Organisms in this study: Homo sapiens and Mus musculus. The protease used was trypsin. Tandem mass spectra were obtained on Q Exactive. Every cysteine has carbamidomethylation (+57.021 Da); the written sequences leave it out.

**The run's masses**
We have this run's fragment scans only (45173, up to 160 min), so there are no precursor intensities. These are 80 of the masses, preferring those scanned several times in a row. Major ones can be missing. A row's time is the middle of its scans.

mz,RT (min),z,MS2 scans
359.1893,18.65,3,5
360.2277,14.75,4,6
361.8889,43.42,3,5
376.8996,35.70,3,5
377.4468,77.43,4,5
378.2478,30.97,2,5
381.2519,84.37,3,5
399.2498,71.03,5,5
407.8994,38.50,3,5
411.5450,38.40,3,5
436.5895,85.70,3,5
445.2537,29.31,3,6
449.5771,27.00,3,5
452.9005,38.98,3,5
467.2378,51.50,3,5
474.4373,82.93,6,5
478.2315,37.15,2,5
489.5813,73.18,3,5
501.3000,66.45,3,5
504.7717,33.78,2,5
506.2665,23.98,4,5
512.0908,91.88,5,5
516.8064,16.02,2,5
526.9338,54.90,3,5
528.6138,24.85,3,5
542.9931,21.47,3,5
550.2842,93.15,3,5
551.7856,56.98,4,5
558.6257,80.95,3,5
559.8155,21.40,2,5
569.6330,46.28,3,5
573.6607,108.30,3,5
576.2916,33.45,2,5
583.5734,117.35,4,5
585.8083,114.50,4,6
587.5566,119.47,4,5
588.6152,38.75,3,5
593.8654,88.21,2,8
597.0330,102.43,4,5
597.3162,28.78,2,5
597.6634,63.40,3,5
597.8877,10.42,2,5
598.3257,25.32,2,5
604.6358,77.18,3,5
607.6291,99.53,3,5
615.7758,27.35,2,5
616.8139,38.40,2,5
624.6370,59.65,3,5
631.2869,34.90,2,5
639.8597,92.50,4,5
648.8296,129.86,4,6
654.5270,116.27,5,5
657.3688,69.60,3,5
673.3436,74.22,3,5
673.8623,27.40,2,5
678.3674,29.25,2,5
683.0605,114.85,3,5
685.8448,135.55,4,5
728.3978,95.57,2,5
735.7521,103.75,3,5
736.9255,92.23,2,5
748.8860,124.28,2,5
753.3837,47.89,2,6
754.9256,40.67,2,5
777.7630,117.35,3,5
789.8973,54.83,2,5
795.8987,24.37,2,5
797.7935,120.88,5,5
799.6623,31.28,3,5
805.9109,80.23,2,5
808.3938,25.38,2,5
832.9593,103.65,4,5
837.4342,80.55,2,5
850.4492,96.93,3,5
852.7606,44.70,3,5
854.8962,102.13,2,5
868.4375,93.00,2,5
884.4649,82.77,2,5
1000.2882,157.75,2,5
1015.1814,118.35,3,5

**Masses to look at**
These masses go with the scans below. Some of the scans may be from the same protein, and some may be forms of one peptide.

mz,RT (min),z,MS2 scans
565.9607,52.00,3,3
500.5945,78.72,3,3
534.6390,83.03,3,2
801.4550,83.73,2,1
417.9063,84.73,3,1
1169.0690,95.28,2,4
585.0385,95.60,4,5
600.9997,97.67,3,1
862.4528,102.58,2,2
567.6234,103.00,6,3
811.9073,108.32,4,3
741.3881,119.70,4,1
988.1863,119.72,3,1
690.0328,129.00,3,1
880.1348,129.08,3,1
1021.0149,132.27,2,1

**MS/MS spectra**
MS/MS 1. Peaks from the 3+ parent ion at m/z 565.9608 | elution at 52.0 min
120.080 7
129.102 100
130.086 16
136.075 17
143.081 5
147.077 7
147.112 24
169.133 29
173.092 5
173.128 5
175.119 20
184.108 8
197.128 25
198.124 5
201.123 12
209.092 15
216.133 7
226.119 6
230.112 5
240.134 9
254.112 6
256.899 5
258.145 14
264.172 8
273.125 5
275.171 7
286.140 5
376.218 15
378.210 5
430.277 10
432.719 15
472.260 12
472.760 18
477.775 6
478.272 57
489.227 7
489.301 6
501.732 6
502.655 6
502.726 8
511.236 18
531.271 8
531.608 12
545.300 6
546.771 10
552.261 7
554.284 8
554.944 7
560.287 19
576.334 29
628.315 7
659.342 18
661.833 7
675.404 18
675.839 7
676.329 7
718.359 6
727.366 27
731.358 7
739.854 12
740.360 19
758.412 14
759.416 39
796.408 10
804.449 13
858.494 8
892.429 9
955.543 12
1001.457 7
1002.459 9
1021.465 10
Proposed sequence: NKNRESYEVSLTQK
Est. probability: 0.99
Source protein: OCIA domain-containing protein 1 (OCIAD1, Q9NX40)
Fragment ions:
147.112,y1
275.171,y2
376.218,y3
489.301,y4
576.334,y5
675.404,y6
804.449,y7
727.366,y12^2
892.429,b7
1021.465,b8
511.236,b8^2
129.102,y1-H2O
130.086,y1-NH3
258.145,y2-NH3
661.833,y11-NH3^2
718.359,y12-H2O^2
226.119,b2-NH3
502.726,b8-NH3^2
552.261,b9-NH3^2
560.287,precursor-NH3^3
136.075,imm(Y)

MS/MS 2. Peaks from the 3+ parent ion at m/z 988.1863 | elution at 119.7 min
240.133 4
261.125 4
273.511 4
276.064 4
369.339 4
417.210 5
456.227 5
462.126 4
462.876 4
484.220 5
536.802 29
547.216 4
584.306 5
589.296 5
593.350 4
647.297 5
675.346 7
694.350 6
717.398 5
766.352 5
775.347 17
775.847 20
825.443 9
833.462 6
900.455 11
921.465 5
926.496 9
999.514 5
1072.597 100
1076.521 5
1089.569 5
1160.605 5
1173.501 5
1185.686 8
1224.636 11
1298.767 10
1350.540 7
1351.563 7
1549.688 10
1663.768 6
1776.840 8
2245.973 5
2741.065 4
Proposed sequence: AKVYEGSILEADCDILIPAASEKQLTK
Est. probability: 0.60
Lower-ranked matches: none of these (confidence 0.40)
Source protein: Glutamate dehydrogenase 1, mitochondrial (Glud1, P26443, Mus musculus), if the peptide is right
Fragment ions:
833.462,y7
1072.597,y10
536.802,y10^2
1185.686,y11
593.350,y11^2
1298.767,y12
240.133,internal PAA
276.064,internal DC
462.126,internal ADCD
584.306,internal PAASEK

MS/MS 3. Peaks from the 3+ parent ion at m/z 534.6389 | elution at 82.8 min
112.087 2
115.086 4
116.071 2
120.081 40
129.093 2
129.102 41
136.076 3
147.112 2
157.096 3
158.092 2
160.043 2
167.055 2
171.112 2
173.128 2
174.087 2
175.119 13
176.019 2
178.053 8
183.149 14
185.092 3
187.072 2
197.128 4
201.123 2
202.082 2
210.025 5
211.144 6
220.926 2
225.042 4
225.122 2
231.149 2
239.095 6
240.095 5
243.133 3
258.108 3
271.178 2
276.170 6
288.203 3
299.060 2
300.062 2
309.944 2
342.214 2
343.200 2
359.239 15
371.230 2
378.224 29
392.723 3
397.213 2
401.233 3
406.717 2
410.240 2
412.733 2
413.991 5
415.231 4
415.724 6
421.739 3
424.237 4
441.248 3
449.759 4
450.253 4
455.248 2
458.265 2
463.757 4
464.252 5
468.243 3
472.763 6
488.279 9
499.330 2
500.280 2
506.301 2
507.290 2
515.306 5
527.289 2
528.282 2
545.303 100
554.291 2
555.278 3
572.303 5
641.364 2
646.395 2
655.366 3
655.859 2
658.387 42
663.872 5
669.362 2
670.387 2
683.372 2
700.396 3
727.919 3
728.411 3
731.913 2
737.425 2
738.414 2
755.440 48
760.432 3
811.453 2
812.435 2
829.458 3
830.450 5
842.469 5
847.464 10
Proposed sequence: FKKLENSPLGEALR
Est. probability: 0.99
Source protein: OCIA domain-containing protein 1 (OCIAD1, Q9NX40)
Fragment ions:
175.119,y1
288.203,y2
359.239,y3
488.279,y4
545.303,y5
658.387,y6
755.440,y7
378.224,y7^2
842.469,y8
421.739,y8^2
663.872,y12^2
727.919,y13^2
276.170,b2
646.395,b5
760.432,b6
847.464,b7
424.237,b7^2
472.763,b8^2
158.092,y1-NH3
271.178,y2-NH3
342.214,y3-NH3
527.289,y5-H2O
528.282,y5-NH3
641.364,y6-NH3
737.425,y7-H2O
738.414,y7-NH3
412.733,y8-H2O^2
829.458,b7-H2O
415.231,b7-H2O^2
415.724,b7-NH3^2
463.757,b8-H2O^2
464.252,b8-NH3^2
157.096,internal SP-CO
171.112,internal LG
174.087,internal NS-CO
183.149,internal PL-CO
185.092,internal SP
187.072,internal GE
202.082,internal NS
211.144,internal PL
225.122,internal LE-H2O
240.095,internal GEA-H2O
243.133,internal LE
258.108,internal GEA
371.230,internal KLE
468.243,internal PLGEA
112.087,imm(R-NH3)
120.081,imm(F)

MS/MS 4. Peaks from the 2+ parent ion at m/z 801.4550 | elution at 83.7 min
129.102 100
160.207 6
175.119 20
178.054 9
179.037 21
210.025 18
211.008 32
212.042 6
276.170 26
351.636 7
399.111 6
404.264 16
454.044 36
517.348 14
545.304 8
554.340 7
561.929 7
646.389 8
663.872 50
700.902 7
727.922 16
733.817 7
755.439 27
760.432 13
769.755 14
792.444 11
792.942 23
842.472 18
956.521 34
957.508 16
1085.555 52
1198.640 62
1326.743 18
Same neutral mass as scan 3, in a different charge state. Recurring here: that scan's b5, b6, y1, y5, y7, y8, y12^2 and y13^2.
Proposed sequence: FKKLENSPLGEALR
Est. probability: 0.99
Source protein: OCIA domain-containing protein 1 (OCIAD1, Q9NX40)
Fragment ions:
175.119,y1
545.304,y5
755.439,y7
842.472,y8
956.521,y9
1085.555,y10
1198.640,y11
1326.743,y12
663.872,y12^2
727.922,y13^2
276.170,b2
404.264,b3
517.348,b4
646.389,b5
760.432,b6
792.444,precursor-H2O^2
792.942,precursor-NH3^2

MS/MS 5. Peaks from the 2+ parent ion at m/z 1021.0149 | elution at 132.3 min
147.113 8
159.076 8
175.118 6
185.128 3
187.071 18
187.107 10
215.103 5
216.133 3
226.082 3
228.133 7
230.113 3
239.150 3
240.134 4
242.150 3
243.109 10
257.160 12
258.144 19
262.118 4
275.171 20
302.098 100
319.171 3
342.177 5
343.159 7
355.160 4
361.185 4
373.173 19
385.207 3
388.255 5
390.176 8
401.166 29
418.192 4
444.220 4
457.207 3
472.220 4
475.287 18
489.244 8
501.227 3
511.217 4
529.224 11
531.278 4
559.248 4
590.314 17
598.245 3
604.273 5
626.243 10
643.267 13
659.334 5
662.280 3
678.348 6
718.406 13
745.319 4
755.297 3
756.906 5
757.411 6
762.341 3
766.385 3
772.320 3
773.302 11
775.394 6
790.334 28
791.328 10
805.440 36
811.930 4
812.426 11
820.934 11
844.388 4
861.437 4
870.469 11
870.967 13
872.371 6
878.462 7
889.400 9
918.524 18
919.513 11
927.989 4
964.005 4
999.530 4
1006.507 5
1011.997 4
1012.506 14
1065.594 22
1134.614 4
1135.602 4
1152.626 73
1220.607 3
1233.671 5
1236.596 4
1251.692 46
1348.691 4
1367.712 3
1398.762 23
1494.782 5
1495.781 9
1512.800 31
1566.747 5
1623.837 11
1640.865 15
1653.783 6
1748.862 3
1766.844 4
Proposed sequence: DADVQNFVSFISKDSIQK
Est. probability: 0.99
Source protein: Enoyl-CoA delta isomerase 1, mitochondrial (ECI1, P42126)
Fragment ions:
147.113,y1
275.171,y2
388.255,y3
475.287,y4
590.314,y5
718.406,y6
805.440,y7
918.524,y8
1065.594,y9
1152.626,y10
1251.692,y11
1398.762,y12
1512.800,y13
756.906,y13^2
1640.865,y14
820.934,y14^2
870.469,y15^2
927.989,y16^2
187.071,b2
302.098,b3
401.166,b4
529.224,b5
643.267,b6
790.334,b7
889.400,b8
1236.596,b11
1566.747,b14
1653.783,b15
1766.844,b16
257.160,y2-H2O
258.144,y2-NH3
1134.614,y10-H2O
1135.602,y10-NH3
1233.671,y11-H2O
1494.782,y13-H2O
1495.781,y13-NH3
1623.837,y14-NH3
811.930,y14-H2O^2
812.426,y14-NH3^2
511.217,b5-H2O
626.243,b6-NH3
772.320,b7-H2O
773.302,b7-NH3
872.371,b8-NH3
159.076,a2
373.173,a4
501.227,a5
762.341,a7
1012.506,precursor-NH3^2
187.107,internal VS
215.103,internal DV
216.133,internal SK
228.133,internal VQ
242.150,internal IQ
243.109,internal QN
262.118,internal NF
342.177,internal VQN
343.159,internal DVQ
361.185,internal NFV
390.176,internal QNF
418.192,internal SKDS
457.207,internal DVQN
489.244,internal VQNF
757.411,y13^2 iso1
870.967,y15^2 iso1

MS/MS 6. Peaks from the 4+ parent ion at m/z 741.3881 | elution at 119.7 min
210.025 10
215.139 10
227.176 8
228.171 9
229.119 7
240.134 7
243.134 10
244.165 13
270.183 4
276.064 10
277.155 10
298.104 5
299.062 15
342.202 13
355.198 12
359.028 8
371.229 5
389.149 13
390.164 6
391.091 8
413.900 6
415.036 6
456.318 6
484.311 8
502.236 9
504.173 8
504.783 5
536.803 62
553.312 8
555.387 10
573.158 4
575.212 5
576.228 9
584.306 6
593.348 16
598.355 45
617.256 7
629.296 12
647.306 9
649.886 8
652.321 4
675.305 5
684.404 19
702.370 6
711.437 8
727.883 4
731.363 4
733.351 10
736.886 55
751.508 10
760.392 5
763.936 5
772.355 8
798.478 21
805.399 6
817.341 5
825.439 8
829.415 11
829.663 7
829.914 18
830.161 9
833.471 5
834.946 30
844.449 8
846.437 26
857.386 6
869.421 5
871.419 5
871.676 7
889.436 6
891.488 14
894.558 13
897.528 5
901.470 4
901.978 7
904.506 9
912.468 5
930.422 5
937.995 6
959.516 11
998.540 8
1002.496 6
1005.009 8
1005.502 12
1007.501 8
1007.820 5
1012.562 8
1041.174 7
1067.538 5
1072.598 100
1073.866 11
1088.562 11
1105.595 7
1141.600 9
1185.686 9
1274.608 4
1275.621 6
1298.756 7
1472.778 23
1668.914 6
Proposed sequence: AKVYEGSILEADCDILIPAASEKQLTK
Est. probability: 0.90
Source protein: Glutamate dehydrogenase 1, mitochondrial (Glud1, P26443, Mus musculus)
Fragment ions:
833.471,y7
904.506,y8
1072.598,y10
536.803,y10^2
1185.686,y11
593.348,y11^2
1298.756,y12
649.886,y12^2
763.936,y14^2
901.470,y16^2
889.436,b16^2
834.946,y15-H2O^2
1105.595,y20-H2O^2
736.886,precursor-H2O^4
240.134,internal PAA
342.202,internal DIL
371.229,internal GSIL
389.149,internal CDI
391.091,internal DCD
502.236,internal CDIL
504.173,internal DCDI
584.306,internal PAASEK
901.978,y16^2 iso1

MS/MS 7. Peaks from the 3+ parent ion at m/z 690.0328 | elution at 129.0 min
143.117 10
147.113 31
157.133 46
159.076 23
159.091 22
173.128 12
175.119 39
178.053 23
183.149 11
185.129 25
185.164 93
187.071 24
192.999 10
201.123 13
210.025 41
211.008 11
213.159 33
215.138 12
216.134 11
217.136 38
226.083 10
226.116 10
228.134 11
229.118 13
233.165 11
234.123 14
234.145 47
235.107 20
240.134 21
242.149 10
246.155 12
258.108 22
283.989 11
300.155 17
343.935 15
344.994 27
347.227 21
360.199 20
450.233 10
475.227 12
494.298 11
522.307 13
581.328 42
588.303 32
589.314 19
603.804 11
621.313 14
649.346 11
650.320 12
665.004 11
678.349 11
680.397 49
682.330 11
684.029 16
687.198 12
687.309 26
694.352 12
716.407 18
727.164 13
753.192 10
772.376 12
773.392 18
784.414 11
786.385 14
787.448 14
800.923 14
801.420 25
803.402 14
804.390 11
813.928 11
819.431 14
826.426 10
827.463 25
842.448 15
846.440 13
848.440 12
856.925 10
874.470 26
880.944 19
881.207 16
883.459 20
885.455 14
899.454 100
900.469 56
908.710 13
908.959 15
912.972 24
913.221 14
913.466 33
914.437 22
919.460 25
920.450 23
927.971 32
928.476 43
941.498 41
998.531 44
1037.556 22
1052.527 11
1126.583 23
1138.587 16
Proposed sequence: LVTQRDADVQNFVSFISK via the M+1 peak
Est. probability: 0.99
Source protein: Enoyl-CoA delta isomerase 1, mitochondrial (ECI1, P42126)
Fragment ions:
147.113,y1
234.145,y2
347.227,y3
494.298,y4
581.328,y5
680.397,y6
827.463,y7
941.498,y8
927.971,y16^2
213.159,b2
899.454,b8
450.233,b8^2
998.531,b9
1126.583,b10
694.352,b12^2
216.134,y2-H2O
1052.527,y9-NH3
919.460,y16-NH3^2
908.959,b16-NH3^2
185.164,a2
684.029,precursor-NH3^3
928.476,y16^2 iso1

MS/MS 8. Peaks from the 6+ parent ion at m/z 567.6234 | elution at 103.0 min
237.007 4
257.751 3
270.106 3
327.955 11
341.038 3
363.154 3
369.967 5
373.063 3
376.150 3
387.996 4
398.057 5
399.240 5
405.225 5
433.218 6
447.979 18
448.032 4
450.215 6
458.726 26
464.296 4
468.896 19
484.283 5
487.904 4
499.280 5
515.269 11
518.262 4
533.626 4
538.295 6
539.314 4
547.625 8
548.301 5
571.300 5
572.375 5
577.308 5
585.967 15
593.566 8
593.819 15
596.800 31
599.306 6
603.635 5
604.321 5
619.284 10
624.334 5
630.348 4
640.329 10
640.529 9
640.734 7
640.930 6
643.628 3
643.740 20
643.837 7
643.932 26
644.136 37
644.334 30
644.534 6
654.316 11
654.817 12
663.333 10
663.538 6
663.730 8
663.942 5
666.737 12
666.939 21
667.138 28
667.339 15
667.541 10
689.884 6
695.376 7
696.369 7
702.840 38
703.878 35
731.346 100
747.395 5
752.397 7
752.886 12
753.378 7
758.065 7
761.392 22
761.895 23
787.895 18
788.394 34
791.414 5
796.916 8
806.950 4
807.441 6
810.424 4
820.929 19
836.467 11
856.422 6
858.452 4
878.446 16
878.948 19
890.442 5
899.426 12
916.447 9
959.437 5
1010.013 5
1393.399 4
Proposed sequence: ADFREPNAEVPRPIPHIGPDYIPTEEERR
Est. probability: 0.90
Source protein: OCIA domain-containing protein 1 (OCIAD1, Q9NX40)
Fragment ions:
916.447,y7
458.726,y7^2
515.269,y8^2
596.800,y9^2
654.316,y10^2
702.840,y11^2
468.896,y11^3
731.346,y12^2
487.904,y12^3
787.895,y13^2
856.422,y14^2
603.635,y15^3
1010.013,y17^2
758.065,y19^3
619.284,b5
796.916,b14^2
899.426,y7-NH3
450.215,y7-NH3^2
788.394,b14-NH3^2
270.106,internal GPD
376.150,internal PDY
405.225,internal PHIG
433.218,internal FRE
464.296,internal PRPI
654.817,y10^2 iso1

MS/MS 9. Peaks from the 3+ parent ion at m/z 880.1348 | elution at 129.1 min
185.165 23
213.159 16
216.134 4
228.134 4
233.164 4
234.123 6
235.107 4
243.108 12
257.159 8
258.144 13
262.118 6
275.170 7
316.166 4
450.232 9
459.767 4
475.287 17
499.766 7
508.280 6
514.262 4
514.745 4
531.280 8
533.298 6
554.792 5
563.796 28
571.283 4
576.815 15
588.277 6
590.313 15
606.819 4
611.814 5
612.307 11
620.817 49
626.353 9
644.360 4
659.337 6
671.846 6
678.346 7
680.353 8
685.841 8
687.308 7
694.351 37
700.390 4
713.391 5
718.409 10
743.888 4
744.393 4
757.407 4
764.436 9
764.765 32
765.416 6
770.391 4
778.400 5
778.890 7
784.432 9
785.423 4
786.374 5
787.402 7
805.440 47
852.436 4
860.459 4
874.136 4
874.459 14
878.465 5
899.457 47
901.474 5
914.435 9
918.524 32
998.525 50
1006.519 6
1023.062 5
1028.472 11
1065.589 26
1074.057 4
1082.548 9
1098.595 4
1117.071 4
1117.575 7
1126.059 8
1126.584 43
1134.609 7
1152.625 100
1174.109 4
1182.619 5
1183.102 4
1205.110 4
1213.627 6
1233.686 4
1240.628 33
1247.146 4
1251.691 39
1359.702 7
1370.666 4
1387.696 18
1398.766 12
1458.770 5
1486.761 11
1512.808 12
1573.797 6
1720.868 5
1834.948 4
Compared with scan 5, this peptide measures about 597.37 Da heavier. The peaks in common include that scan's y6, y7, y8, y9, y10, y11, y12 and y13. Shifted by that mass: that scan's b2 to 784.432 (b7 here), b3 to 899.457 (b8 here), b4 to 998.525 (b9 here), b5 to 1126.584 (b10 here), b6 to 1240.628 (b11 here).
Proposed sequence: LVTQRDADVQNFVSFISKDSIQK
Est. probability: 0.99
Source protein: Enoyl-CoA delta isomerase 1, mitochondrial (ECI1, P42126)
Fragment ions:
275.170,y2
475.287,y4
590.313,y5
718.409,y6
805.440,y7
918.524,y8
459.767,y8^2
1065.589,y9
533.298,y9^2
1152.625,y10
576.815,y10^2
1251.691,y11
626.353,y11^2
1398.766,y12
1512.808,y13
1213.627,y21^2
213.159,b2
713.391,b6
784.432,b7
899.457,b8
450.232,b8^2
998.525,b9
499.766,b9^2
1126.584,b10
563.796,b10^2
1240.628,b11
620.817,b11^2
1387.696,b12
694.351,b12^2
1486.761,b13
743.888,b13^2
1573.797,b14
787.402,b14^2
1720.868,b15
1082.548,b19^2
1126.059,b20^2
1182.619,b21^2
257.159,y2-H2O
258.144,y2-NH3
1134.609,y10-H2O
1233.686,y11-H2O
1205.110,y21-NH3^2
554.792,b10-H2O^2
611.814,b11-H2O^2
612.307,b11-NH3^2
1370.666,b12-NH3
685.841,b12-NH3^2
778.400,b14-H2O^2
778.890,b14-NH3^2
1117.071,b20-H2O^2
1174.109,b21-NH3^2
185.165,a2
1098.595,a10
1359.702,a12
1458.770,a13
874.136,precursor-H2O^3
874.459,precursor-NH3^3
216.134,internal SK
228.134,internal VQ
234.123,internal NF-CO
235.107,internal SF
243.108,internal QN
262.118,internal NF
744.393,b13^2 iso1
1117.575,b20-H2O^2 iso1

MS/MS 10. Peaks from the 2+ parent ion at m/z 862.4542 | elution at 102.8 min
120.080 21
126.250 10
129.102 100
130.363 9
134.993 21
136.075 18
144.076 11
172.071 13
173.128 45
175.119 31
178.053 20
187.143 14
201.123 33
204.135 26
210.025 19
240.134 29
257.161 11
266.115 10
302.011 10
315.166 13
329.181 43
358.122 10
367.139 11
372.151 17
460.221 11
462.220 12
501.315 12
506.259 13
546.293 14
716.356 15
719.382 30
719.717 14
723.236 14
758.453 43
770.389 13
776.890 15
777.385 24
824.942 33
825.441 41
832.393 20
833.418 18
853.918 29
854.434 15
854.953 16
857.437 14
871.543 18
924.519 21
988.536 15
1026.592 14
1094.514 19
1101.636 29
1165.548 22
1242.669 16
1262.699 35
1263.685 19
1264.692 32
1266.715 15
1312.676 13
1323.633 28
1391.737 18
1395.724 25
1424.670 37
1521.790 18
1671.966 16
Proposed sequence: SLQMYLERLKEEKG
Est. probability: 0.99
Source protein: Enoyl-CoA delta isomerase 1, mitochondrial (ECI1, P42126)
Fragment ions:
204.135,y2
462.220,y4
988.536,y8
1101.636,y9
1264.692,y10
1395.724,y11
201.123,b2
329.181,b3
460.221,b4
1262.699,b10
1391.737,b11
824.942,b13^2
315.166,y3-H2O
173.128,a2
136.075,imm(Y)
825.441,b13^2 iso1

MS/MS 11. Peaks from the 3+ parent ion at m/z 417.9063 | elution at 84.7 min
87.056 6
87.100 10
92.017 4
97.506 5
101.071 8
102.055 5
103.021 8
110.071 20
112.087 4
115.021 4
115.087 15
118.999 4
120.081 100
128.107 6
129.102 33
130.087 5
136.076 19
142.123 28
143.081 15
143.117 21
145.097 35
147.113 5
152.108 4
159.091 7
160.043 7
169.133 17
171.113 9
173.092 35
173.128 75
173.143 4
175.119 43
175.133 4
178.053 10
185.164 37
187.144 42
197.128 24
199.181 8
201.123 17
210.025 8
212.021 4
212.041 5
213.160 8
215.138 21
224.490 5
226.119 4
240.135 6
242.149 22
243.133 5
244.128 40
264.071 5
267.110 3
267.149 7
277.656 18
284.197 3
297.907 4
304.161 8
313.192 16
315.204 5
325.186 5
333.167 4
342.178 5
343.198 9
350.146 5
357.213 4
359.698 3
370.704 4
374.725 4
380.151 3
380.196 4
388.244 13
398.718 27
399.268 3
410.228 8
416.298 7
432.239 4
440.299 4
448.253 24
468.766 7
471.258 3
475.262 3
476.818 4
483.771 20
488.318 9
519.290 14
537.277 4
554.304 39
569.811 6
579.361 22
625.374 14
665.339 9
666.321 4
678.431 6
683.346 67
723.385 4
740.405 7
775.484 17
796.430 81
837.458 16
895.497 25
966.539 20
Proposed sequence: ITAAVIEHLER
Est. probability: 0.99
Source protein: Glutamyl-tRNA(Gln) amidotransferase subunit C, mitochondrial (GATC, O43716)
Fragment ions:
175.119,y1
304.161,y2
554.304,y4
277.656,y4^2
683.346,y5
342.178,y5^2
796.430,y6
398.718,y6^2
895.497,y7
448.253,y7^2
966.539,y8
483.771,y8^2
519.290,y9^2
569.811,y10^2
215.138,b2
357.213,b4
537.277,y4-NH3
665.339,y5-H2O
666.321,y5-NH3
475.262,y8-NH3^2
197.128,b2-H2O
187.144,a2
226.119,internal TAA-H2O
242.149,internal AAV
244.128,internal TAA
284.197,internal AVI
343.198,internal TAAV
102.055,imm(E)
110.071,imm(H)
112.087,imm(R-NH3)
Probable co-eluting peptide: SLLVPDHVITR, 3+, precursor 417.25. Ions: b2 201.123, y4 488.318, y5 625.374, y6 740.405, y7 837.458

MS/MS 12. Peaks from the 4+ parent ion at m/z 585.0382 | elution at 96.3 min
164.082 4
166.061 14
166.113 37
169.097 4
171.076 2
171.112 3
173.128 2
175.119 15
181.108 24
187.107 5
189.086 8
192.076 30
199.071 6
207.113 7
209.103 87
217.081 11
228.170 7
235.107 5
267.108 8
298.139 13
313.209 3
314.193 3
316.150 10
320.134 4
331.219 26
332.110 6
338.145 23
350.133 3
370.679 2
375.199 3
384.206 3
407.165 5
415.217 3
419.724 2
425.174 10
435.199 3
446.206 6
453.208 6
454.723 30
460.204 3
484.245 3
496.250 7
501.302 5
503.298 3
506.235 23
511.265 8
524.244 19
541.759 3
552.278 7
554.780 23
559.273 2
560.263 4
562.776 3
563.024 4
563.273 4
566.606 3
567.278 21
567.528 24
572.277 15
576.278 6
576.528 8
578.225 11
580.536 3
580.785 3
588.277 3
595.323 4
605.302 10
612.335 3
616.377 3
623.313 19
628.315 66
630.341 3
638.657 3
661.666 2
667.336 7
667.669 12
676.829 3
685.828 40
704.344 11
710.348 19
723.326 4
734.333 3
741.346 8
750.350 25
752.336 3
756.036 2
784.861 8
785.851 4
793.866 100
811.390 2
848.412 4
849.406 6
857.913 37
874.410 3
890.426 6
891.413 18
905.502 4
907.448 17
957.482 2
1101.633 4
Proposed sequence: AHESVVKSEDFSLPAYMDRR
Est. probability: 0.99
Source protein: Cytochrome c oxidase subunit 4 isoform 1, mitochondrial (COX4I1, P13073)
Fragment ions:
175.119,y1
331.219,y2
166.113,y2^2
370.679,y5^2
811.390,y6
454.723,y7^2
511.265,y8^2
554.780,y9^2
628.315,y10^2
685.828,y11^2
750.350,y12^2
793.866,y13^2
857.913,y14^2
572.277,y14^3
907.448,y15^2
605.302,y15^3
667.336,y17^3
710.348,y18^3
756.036,y19^3
567.278,y19^4
209.103,b2
338.145,b3
425.174,b4
524.244,b5
623.313,b6
419.724,b8^2
484.245,b9^2
541.759,b10^2
313.209,y2-H2O
314.193,y2-NH3
559.273,y4-H2O
560.263,y4-NH3
723.326,y5-NH3
890.426,y7-H2O
891.413,y7-NH3
446.206,y7-NH3^2
676.829,y11-H2O^2
741.346,y12-H2O^2
784.861,y13-H2O^2
849.406,y14-NH3^2
320.134,b3-H2O
407.165,b4-H2O
506.235,b5-H2O
181.108,a2
496.250,a5
580.536,precursor-H2O^4
580.785,precursor-NH3^4
169.097,internal PA
187.107,internal SV
189.086,internal ES-CO
199.071,internal ES-H2O
207.113,internal FS-CO
217.081,internal ES
228.170,internal VK
235.107,internal FS
267.108,internal HE
298.139,internal ESV-H2O
316.150,internal ESV
332.110,internal SED
350.133,internal DFS
415.217,internal ESVV
453.208,internal HESV
460.204,internal KSED
578.225,internal PAYMD
567.528,y19^4 iso1
667.669,y17^3 iso1

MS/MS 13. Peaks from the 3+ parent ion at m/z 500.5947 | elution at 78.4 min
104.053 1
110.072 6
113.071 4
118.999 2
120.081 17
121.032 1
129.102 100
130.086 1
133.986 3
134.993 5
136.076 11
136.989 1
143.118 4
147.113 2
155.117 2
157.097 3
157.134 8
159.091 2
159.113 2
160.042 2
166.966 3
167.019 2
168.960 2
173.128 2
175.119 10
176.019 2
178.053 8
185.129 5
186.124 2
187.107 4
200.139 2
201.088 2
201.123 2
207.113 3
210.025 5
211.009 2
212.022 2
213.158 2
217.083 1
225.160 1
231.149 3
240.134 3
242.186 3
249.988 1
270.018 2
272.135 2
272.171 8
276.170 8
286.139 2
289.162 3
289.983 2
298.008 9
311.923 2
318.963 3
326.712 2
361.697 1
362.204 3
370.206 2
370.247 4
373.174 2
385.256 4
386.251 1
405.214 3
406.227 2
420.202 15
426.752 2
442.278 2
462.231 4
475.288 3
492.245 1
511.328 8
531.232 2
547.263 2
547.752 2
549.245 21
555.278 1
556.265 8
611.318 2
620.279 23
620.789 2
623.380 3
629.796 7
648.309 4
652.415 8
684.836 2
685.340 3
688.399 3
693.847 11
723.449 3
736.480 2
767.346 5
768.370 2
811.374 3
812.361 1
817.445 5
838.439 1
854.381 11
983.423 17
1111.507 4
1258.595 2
Proposed sequence: IKFKESFAEMNR
Est. probability: 0.99
Source protein: Cytochrome c oxidase subunit 4 isoform 1, mitochondrial (COX4I1, P13073)
Fragment ions:
175.119,y1
289.162,y2
420.202,y3
549.245,y4
620.279,y5
767.346,y6
854.381,y7
983.423,y8
1111.507,y9
556.265,y9^2
1258.595,y10
629.796,y10^2
693.847,y11^2
242.186,b2
272.135,y2-NH3
531.232,y4-H2O
547.263,y9-H2O^2
547.752,y9-NH3^2
620.789,y10-H2O^2
684.836,y11-H2O^2
685.340,y11-NH3^2
225.160,b2-NH3
186.124,b3-H2O^2
405.214,internal FKE
492.245,internal FKES
104.053,imm(M)
120.081,imm(F)

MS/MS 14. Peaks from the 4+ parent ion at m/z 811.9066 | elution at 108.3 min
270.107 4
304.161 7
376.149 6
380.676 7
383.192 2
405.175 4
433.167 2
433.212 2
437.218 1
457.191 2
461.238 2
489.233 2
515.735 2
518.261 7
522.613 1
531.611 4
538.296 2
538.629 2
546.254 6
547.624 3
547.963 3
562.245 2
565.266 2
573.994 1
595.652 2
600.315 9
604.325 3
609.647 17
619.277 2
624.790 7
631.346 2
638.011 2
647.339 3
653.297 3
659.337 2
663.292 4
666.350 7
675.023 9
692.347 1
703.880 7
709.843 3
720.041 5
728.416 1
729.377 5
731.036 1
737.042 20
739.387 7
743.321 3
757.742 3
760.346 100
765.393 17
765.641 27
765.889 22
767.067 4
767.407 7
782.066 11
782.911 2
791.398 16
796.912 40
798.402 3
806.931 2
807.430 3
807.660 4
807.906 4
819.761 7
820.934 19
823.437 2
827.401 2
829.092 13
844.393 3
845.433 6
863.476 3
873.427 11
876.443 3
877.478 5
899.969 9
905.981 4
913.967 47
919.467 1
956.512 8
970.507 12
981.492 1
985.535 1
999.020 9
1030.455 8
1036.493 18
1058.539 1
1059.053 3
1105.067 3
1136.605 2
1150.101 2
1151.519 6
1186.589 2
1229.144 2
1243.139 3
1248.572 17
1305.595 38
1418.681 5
Against scan 8, this peptide measures about 156.10 Da lighter. Shared peaks include that scan's b5 and b14^2. Moved by the same mass, divided by the ion's charge: that scan's y7 to 760.346 (y6 here), y7^2 to 380.676 (y6^2 here), y8^2 to 437.218 (y7^2 here), y11^2 to 624.790 (y10^2 here), y12^2 to 653.297 (y11^2 here).
Proposed sequence: ADFREPNAEVPRPIPHIGPDYIPTEEER
Est. probability: 0.99
Source protein: OCIA domain-containing protein 1 (OCIAD1, Q9NX40)
Fragment ions:
304.161,y2
562.245,y4
663.292,y5
760.346,y6
380.676,y6^2
873.427,y7
437.218,y7^2
1036.493,y8
1151.519,y9
1248.572,y10
624.790,y10^2
1305.595,y11
653.297,y11^2
1418.681,y12
709.843,y12^2
1058.539,y18^2
782.066,y20^3
765.393,y26^4
619.277,b5
1030.455,b9
515.735,b9^2
565.266,b10^2
796.912,b14^2
531.611,b14^3
845.433,b15^2
913.967,b16^2
609.647,b16^3
970.507,b17^2
647.339,b17^3
999.020,b18^2
666.350,b18^3
1105.067,b20^2
737.042,b20^3
1186.589,b21^2
791.398,b21^3
1243.139,b22^2
829.092,b22^3
743.321,y6-NH3
270.107,internal GPD
376.149,internal PDY
383.192,internal IGPD
457.191,internal PTEE
489.233,internal PDYI
765.641,y26^4 iso1
765.889,y26^4 iso2

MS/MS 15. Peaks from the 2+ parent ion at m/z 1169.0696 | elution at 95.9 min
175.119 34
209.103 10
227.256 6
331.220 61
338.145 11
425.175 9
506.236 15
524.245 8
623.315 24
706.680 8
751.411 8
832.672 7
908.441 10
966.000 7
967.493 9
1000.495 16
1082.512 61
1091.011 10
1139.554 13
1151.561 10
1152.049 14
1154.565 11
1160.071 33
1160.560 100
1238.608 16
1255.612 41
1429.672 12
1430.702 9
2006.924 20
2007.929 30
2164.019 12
Same neutral mass as scan 12, at another charge and at about the same time. The peaks in common include that scan's b2, b3, b4, b5, b6, y1 and y2.
Proposed sequence: AHESVVKSEDFSLPAYMDRR
Est. probability: 0.99
Source protein: Cytochrome c oxidase subunit 4 isoform 1, mitochondrial (COX4I1, P13073)
Fragment ions:
175.119,y1
331.220,y2
908.441,y7
1255.612,y10
1000.495,y17^2
209.103,b2
338.145,b3
425.175,b4
524.245,b5
623.315,b6
751.411,b7
967.493,b9
1082.512,b10
2006.924,b18
1238.608,y10-NH3
506.236,b5-H2O
1160.071,precursor-H2O^2
1160.560,precursor-NH3^2
2007.929,b18 iso1

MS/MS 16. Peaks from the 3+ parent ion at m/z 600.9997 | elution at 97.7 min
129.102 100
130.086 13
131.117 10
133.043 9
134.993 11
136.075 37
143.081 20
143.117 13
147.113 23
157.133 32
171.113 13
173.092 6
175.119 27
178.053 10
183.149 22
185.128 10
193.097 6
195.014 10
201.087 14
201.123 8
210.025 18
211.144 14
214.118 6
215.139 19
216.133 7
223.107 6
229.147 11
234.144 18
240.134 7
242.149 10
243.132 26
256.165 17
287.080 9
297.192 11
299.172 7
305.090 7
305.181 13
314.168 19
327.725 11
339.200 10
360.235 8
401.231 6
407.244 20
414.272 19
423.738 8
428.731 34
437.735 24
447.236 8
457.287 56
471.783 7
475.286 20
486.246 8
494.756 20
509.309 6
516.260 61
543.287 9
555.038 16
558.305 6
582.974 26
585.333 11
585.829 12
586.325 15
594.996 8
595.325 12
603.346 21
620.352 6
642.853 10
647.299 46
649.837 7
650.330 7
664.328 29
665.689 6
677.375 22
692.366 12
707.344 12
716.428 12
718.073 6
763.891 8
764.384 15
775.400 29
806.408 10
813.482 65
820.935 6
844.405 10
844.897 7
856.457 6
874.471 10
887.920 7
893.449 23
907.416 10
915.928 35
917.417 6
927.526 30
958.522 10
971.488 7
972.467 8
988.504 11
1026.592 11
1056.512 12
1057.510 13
Proposed sequence: RMLDMKVNPIQGLASK
Est. probability: 0.99
Source protein: Cytochrome c oxidase subunit 4 isoform 1, mitochondrial (COX4I1, P13073)
Fragment ions:
147.113,y1
234.144,y2
305.181,y3
475.286,y5
603.346,y6
716.428,y7
813.482,y8
407.244,y8^2
927.526,y9
1026.592,y10
401.231,b3
516.260,b4
647.299,b5
775.400,b6
874.471,b7
437.735,b7^2
988.504,b8
494.756,b8^2
543.287,b9^2
692.366,b12^2
129.102,y1-H2O
130.086,y1-NH3
216.133,y2-H2O
585.333,y6-H2O
586.325,y6-NH3
856.457,b7-H2O
428.731,b7-H2O^2
486.246,b8-NH3^2
594.996,precursor-H2O^3
595.325,precursor-NH3^3
242.149,internal GLA
299.172,internal IQG
339.200,internal PIQ
509.309,internal PIQGL

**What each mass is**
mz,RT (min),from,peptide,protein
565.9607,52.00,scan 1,NKNRESYEVSLTQK,OCIAD1
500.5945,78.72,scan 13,IKFKESFAEMNR,COX4I1
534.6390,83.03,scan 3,FKKLENSPLGEALR,OCIAD1
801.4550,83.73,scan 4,FKKLENSPLGEALR,OCIAD1
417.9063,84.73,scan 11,ITAAVIEHLER,GATC
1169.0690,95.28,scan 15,AHESVVKSEDFSLPAYMDRR,COX4I1
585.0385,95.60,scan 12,AHESVVKSEDFSLPAYMDRR,COX4I1
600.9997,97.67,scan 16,RMLDMKVNPIQGLASK,COX4I1
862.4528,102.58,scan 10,SLQMYLERLKEEKG,ECI1
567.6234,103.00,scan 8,ADFREPNAEVPRPIPHIGPDYIPTEEERR,OCIAD1
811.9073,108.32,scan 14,ADFREPNAEVPRPIPHIGPDYIPTEEER,OCIAD1
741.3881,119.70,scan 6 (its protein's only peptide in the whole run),AKVYEGSILEADCDILIPAASEKQLTK,Glud1 (rests on one peptide)
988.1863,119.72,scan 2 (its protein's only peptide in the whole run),AKVYEGSILEADCDILIPAASEKQLTK (uncertain),"Glud1, if the peptide is right (rests on one peptide)"
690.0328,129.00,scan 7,LVTQRDADVQNFVSFISK via the M+1 peak,ECI1
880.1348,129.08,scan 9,LVTQRDADVQNFVSFISKDSIQK,ECI1
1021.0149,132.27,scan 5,DADVQNFVSFISKDSIQK,ECI1

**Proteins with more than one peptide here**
- Scans 1, 3, 4, 8 and 14: 4 peptides of OCIA domain-containing protein 1 (OCIAD1, Q9NX40). These scans cover residues 5-33, 102-115 and 204-217 of its 245 residues.
- Scans 5, 7, 9 and 10: 4 peptides of Enoyl-CoA delta isomerase 1, mitochondrial (ECI1, P42126). These scans cover residues 266-302 of its 302 residues.
- Scans 12, 13, 15 and 16: 3 peptides of Cytochrome c oxidase subunit 4 isoform 1, mitochondrial (COX4I1, P13073). These scans cover residues 23-42, 84-95 and 144-159 of its 169 residues.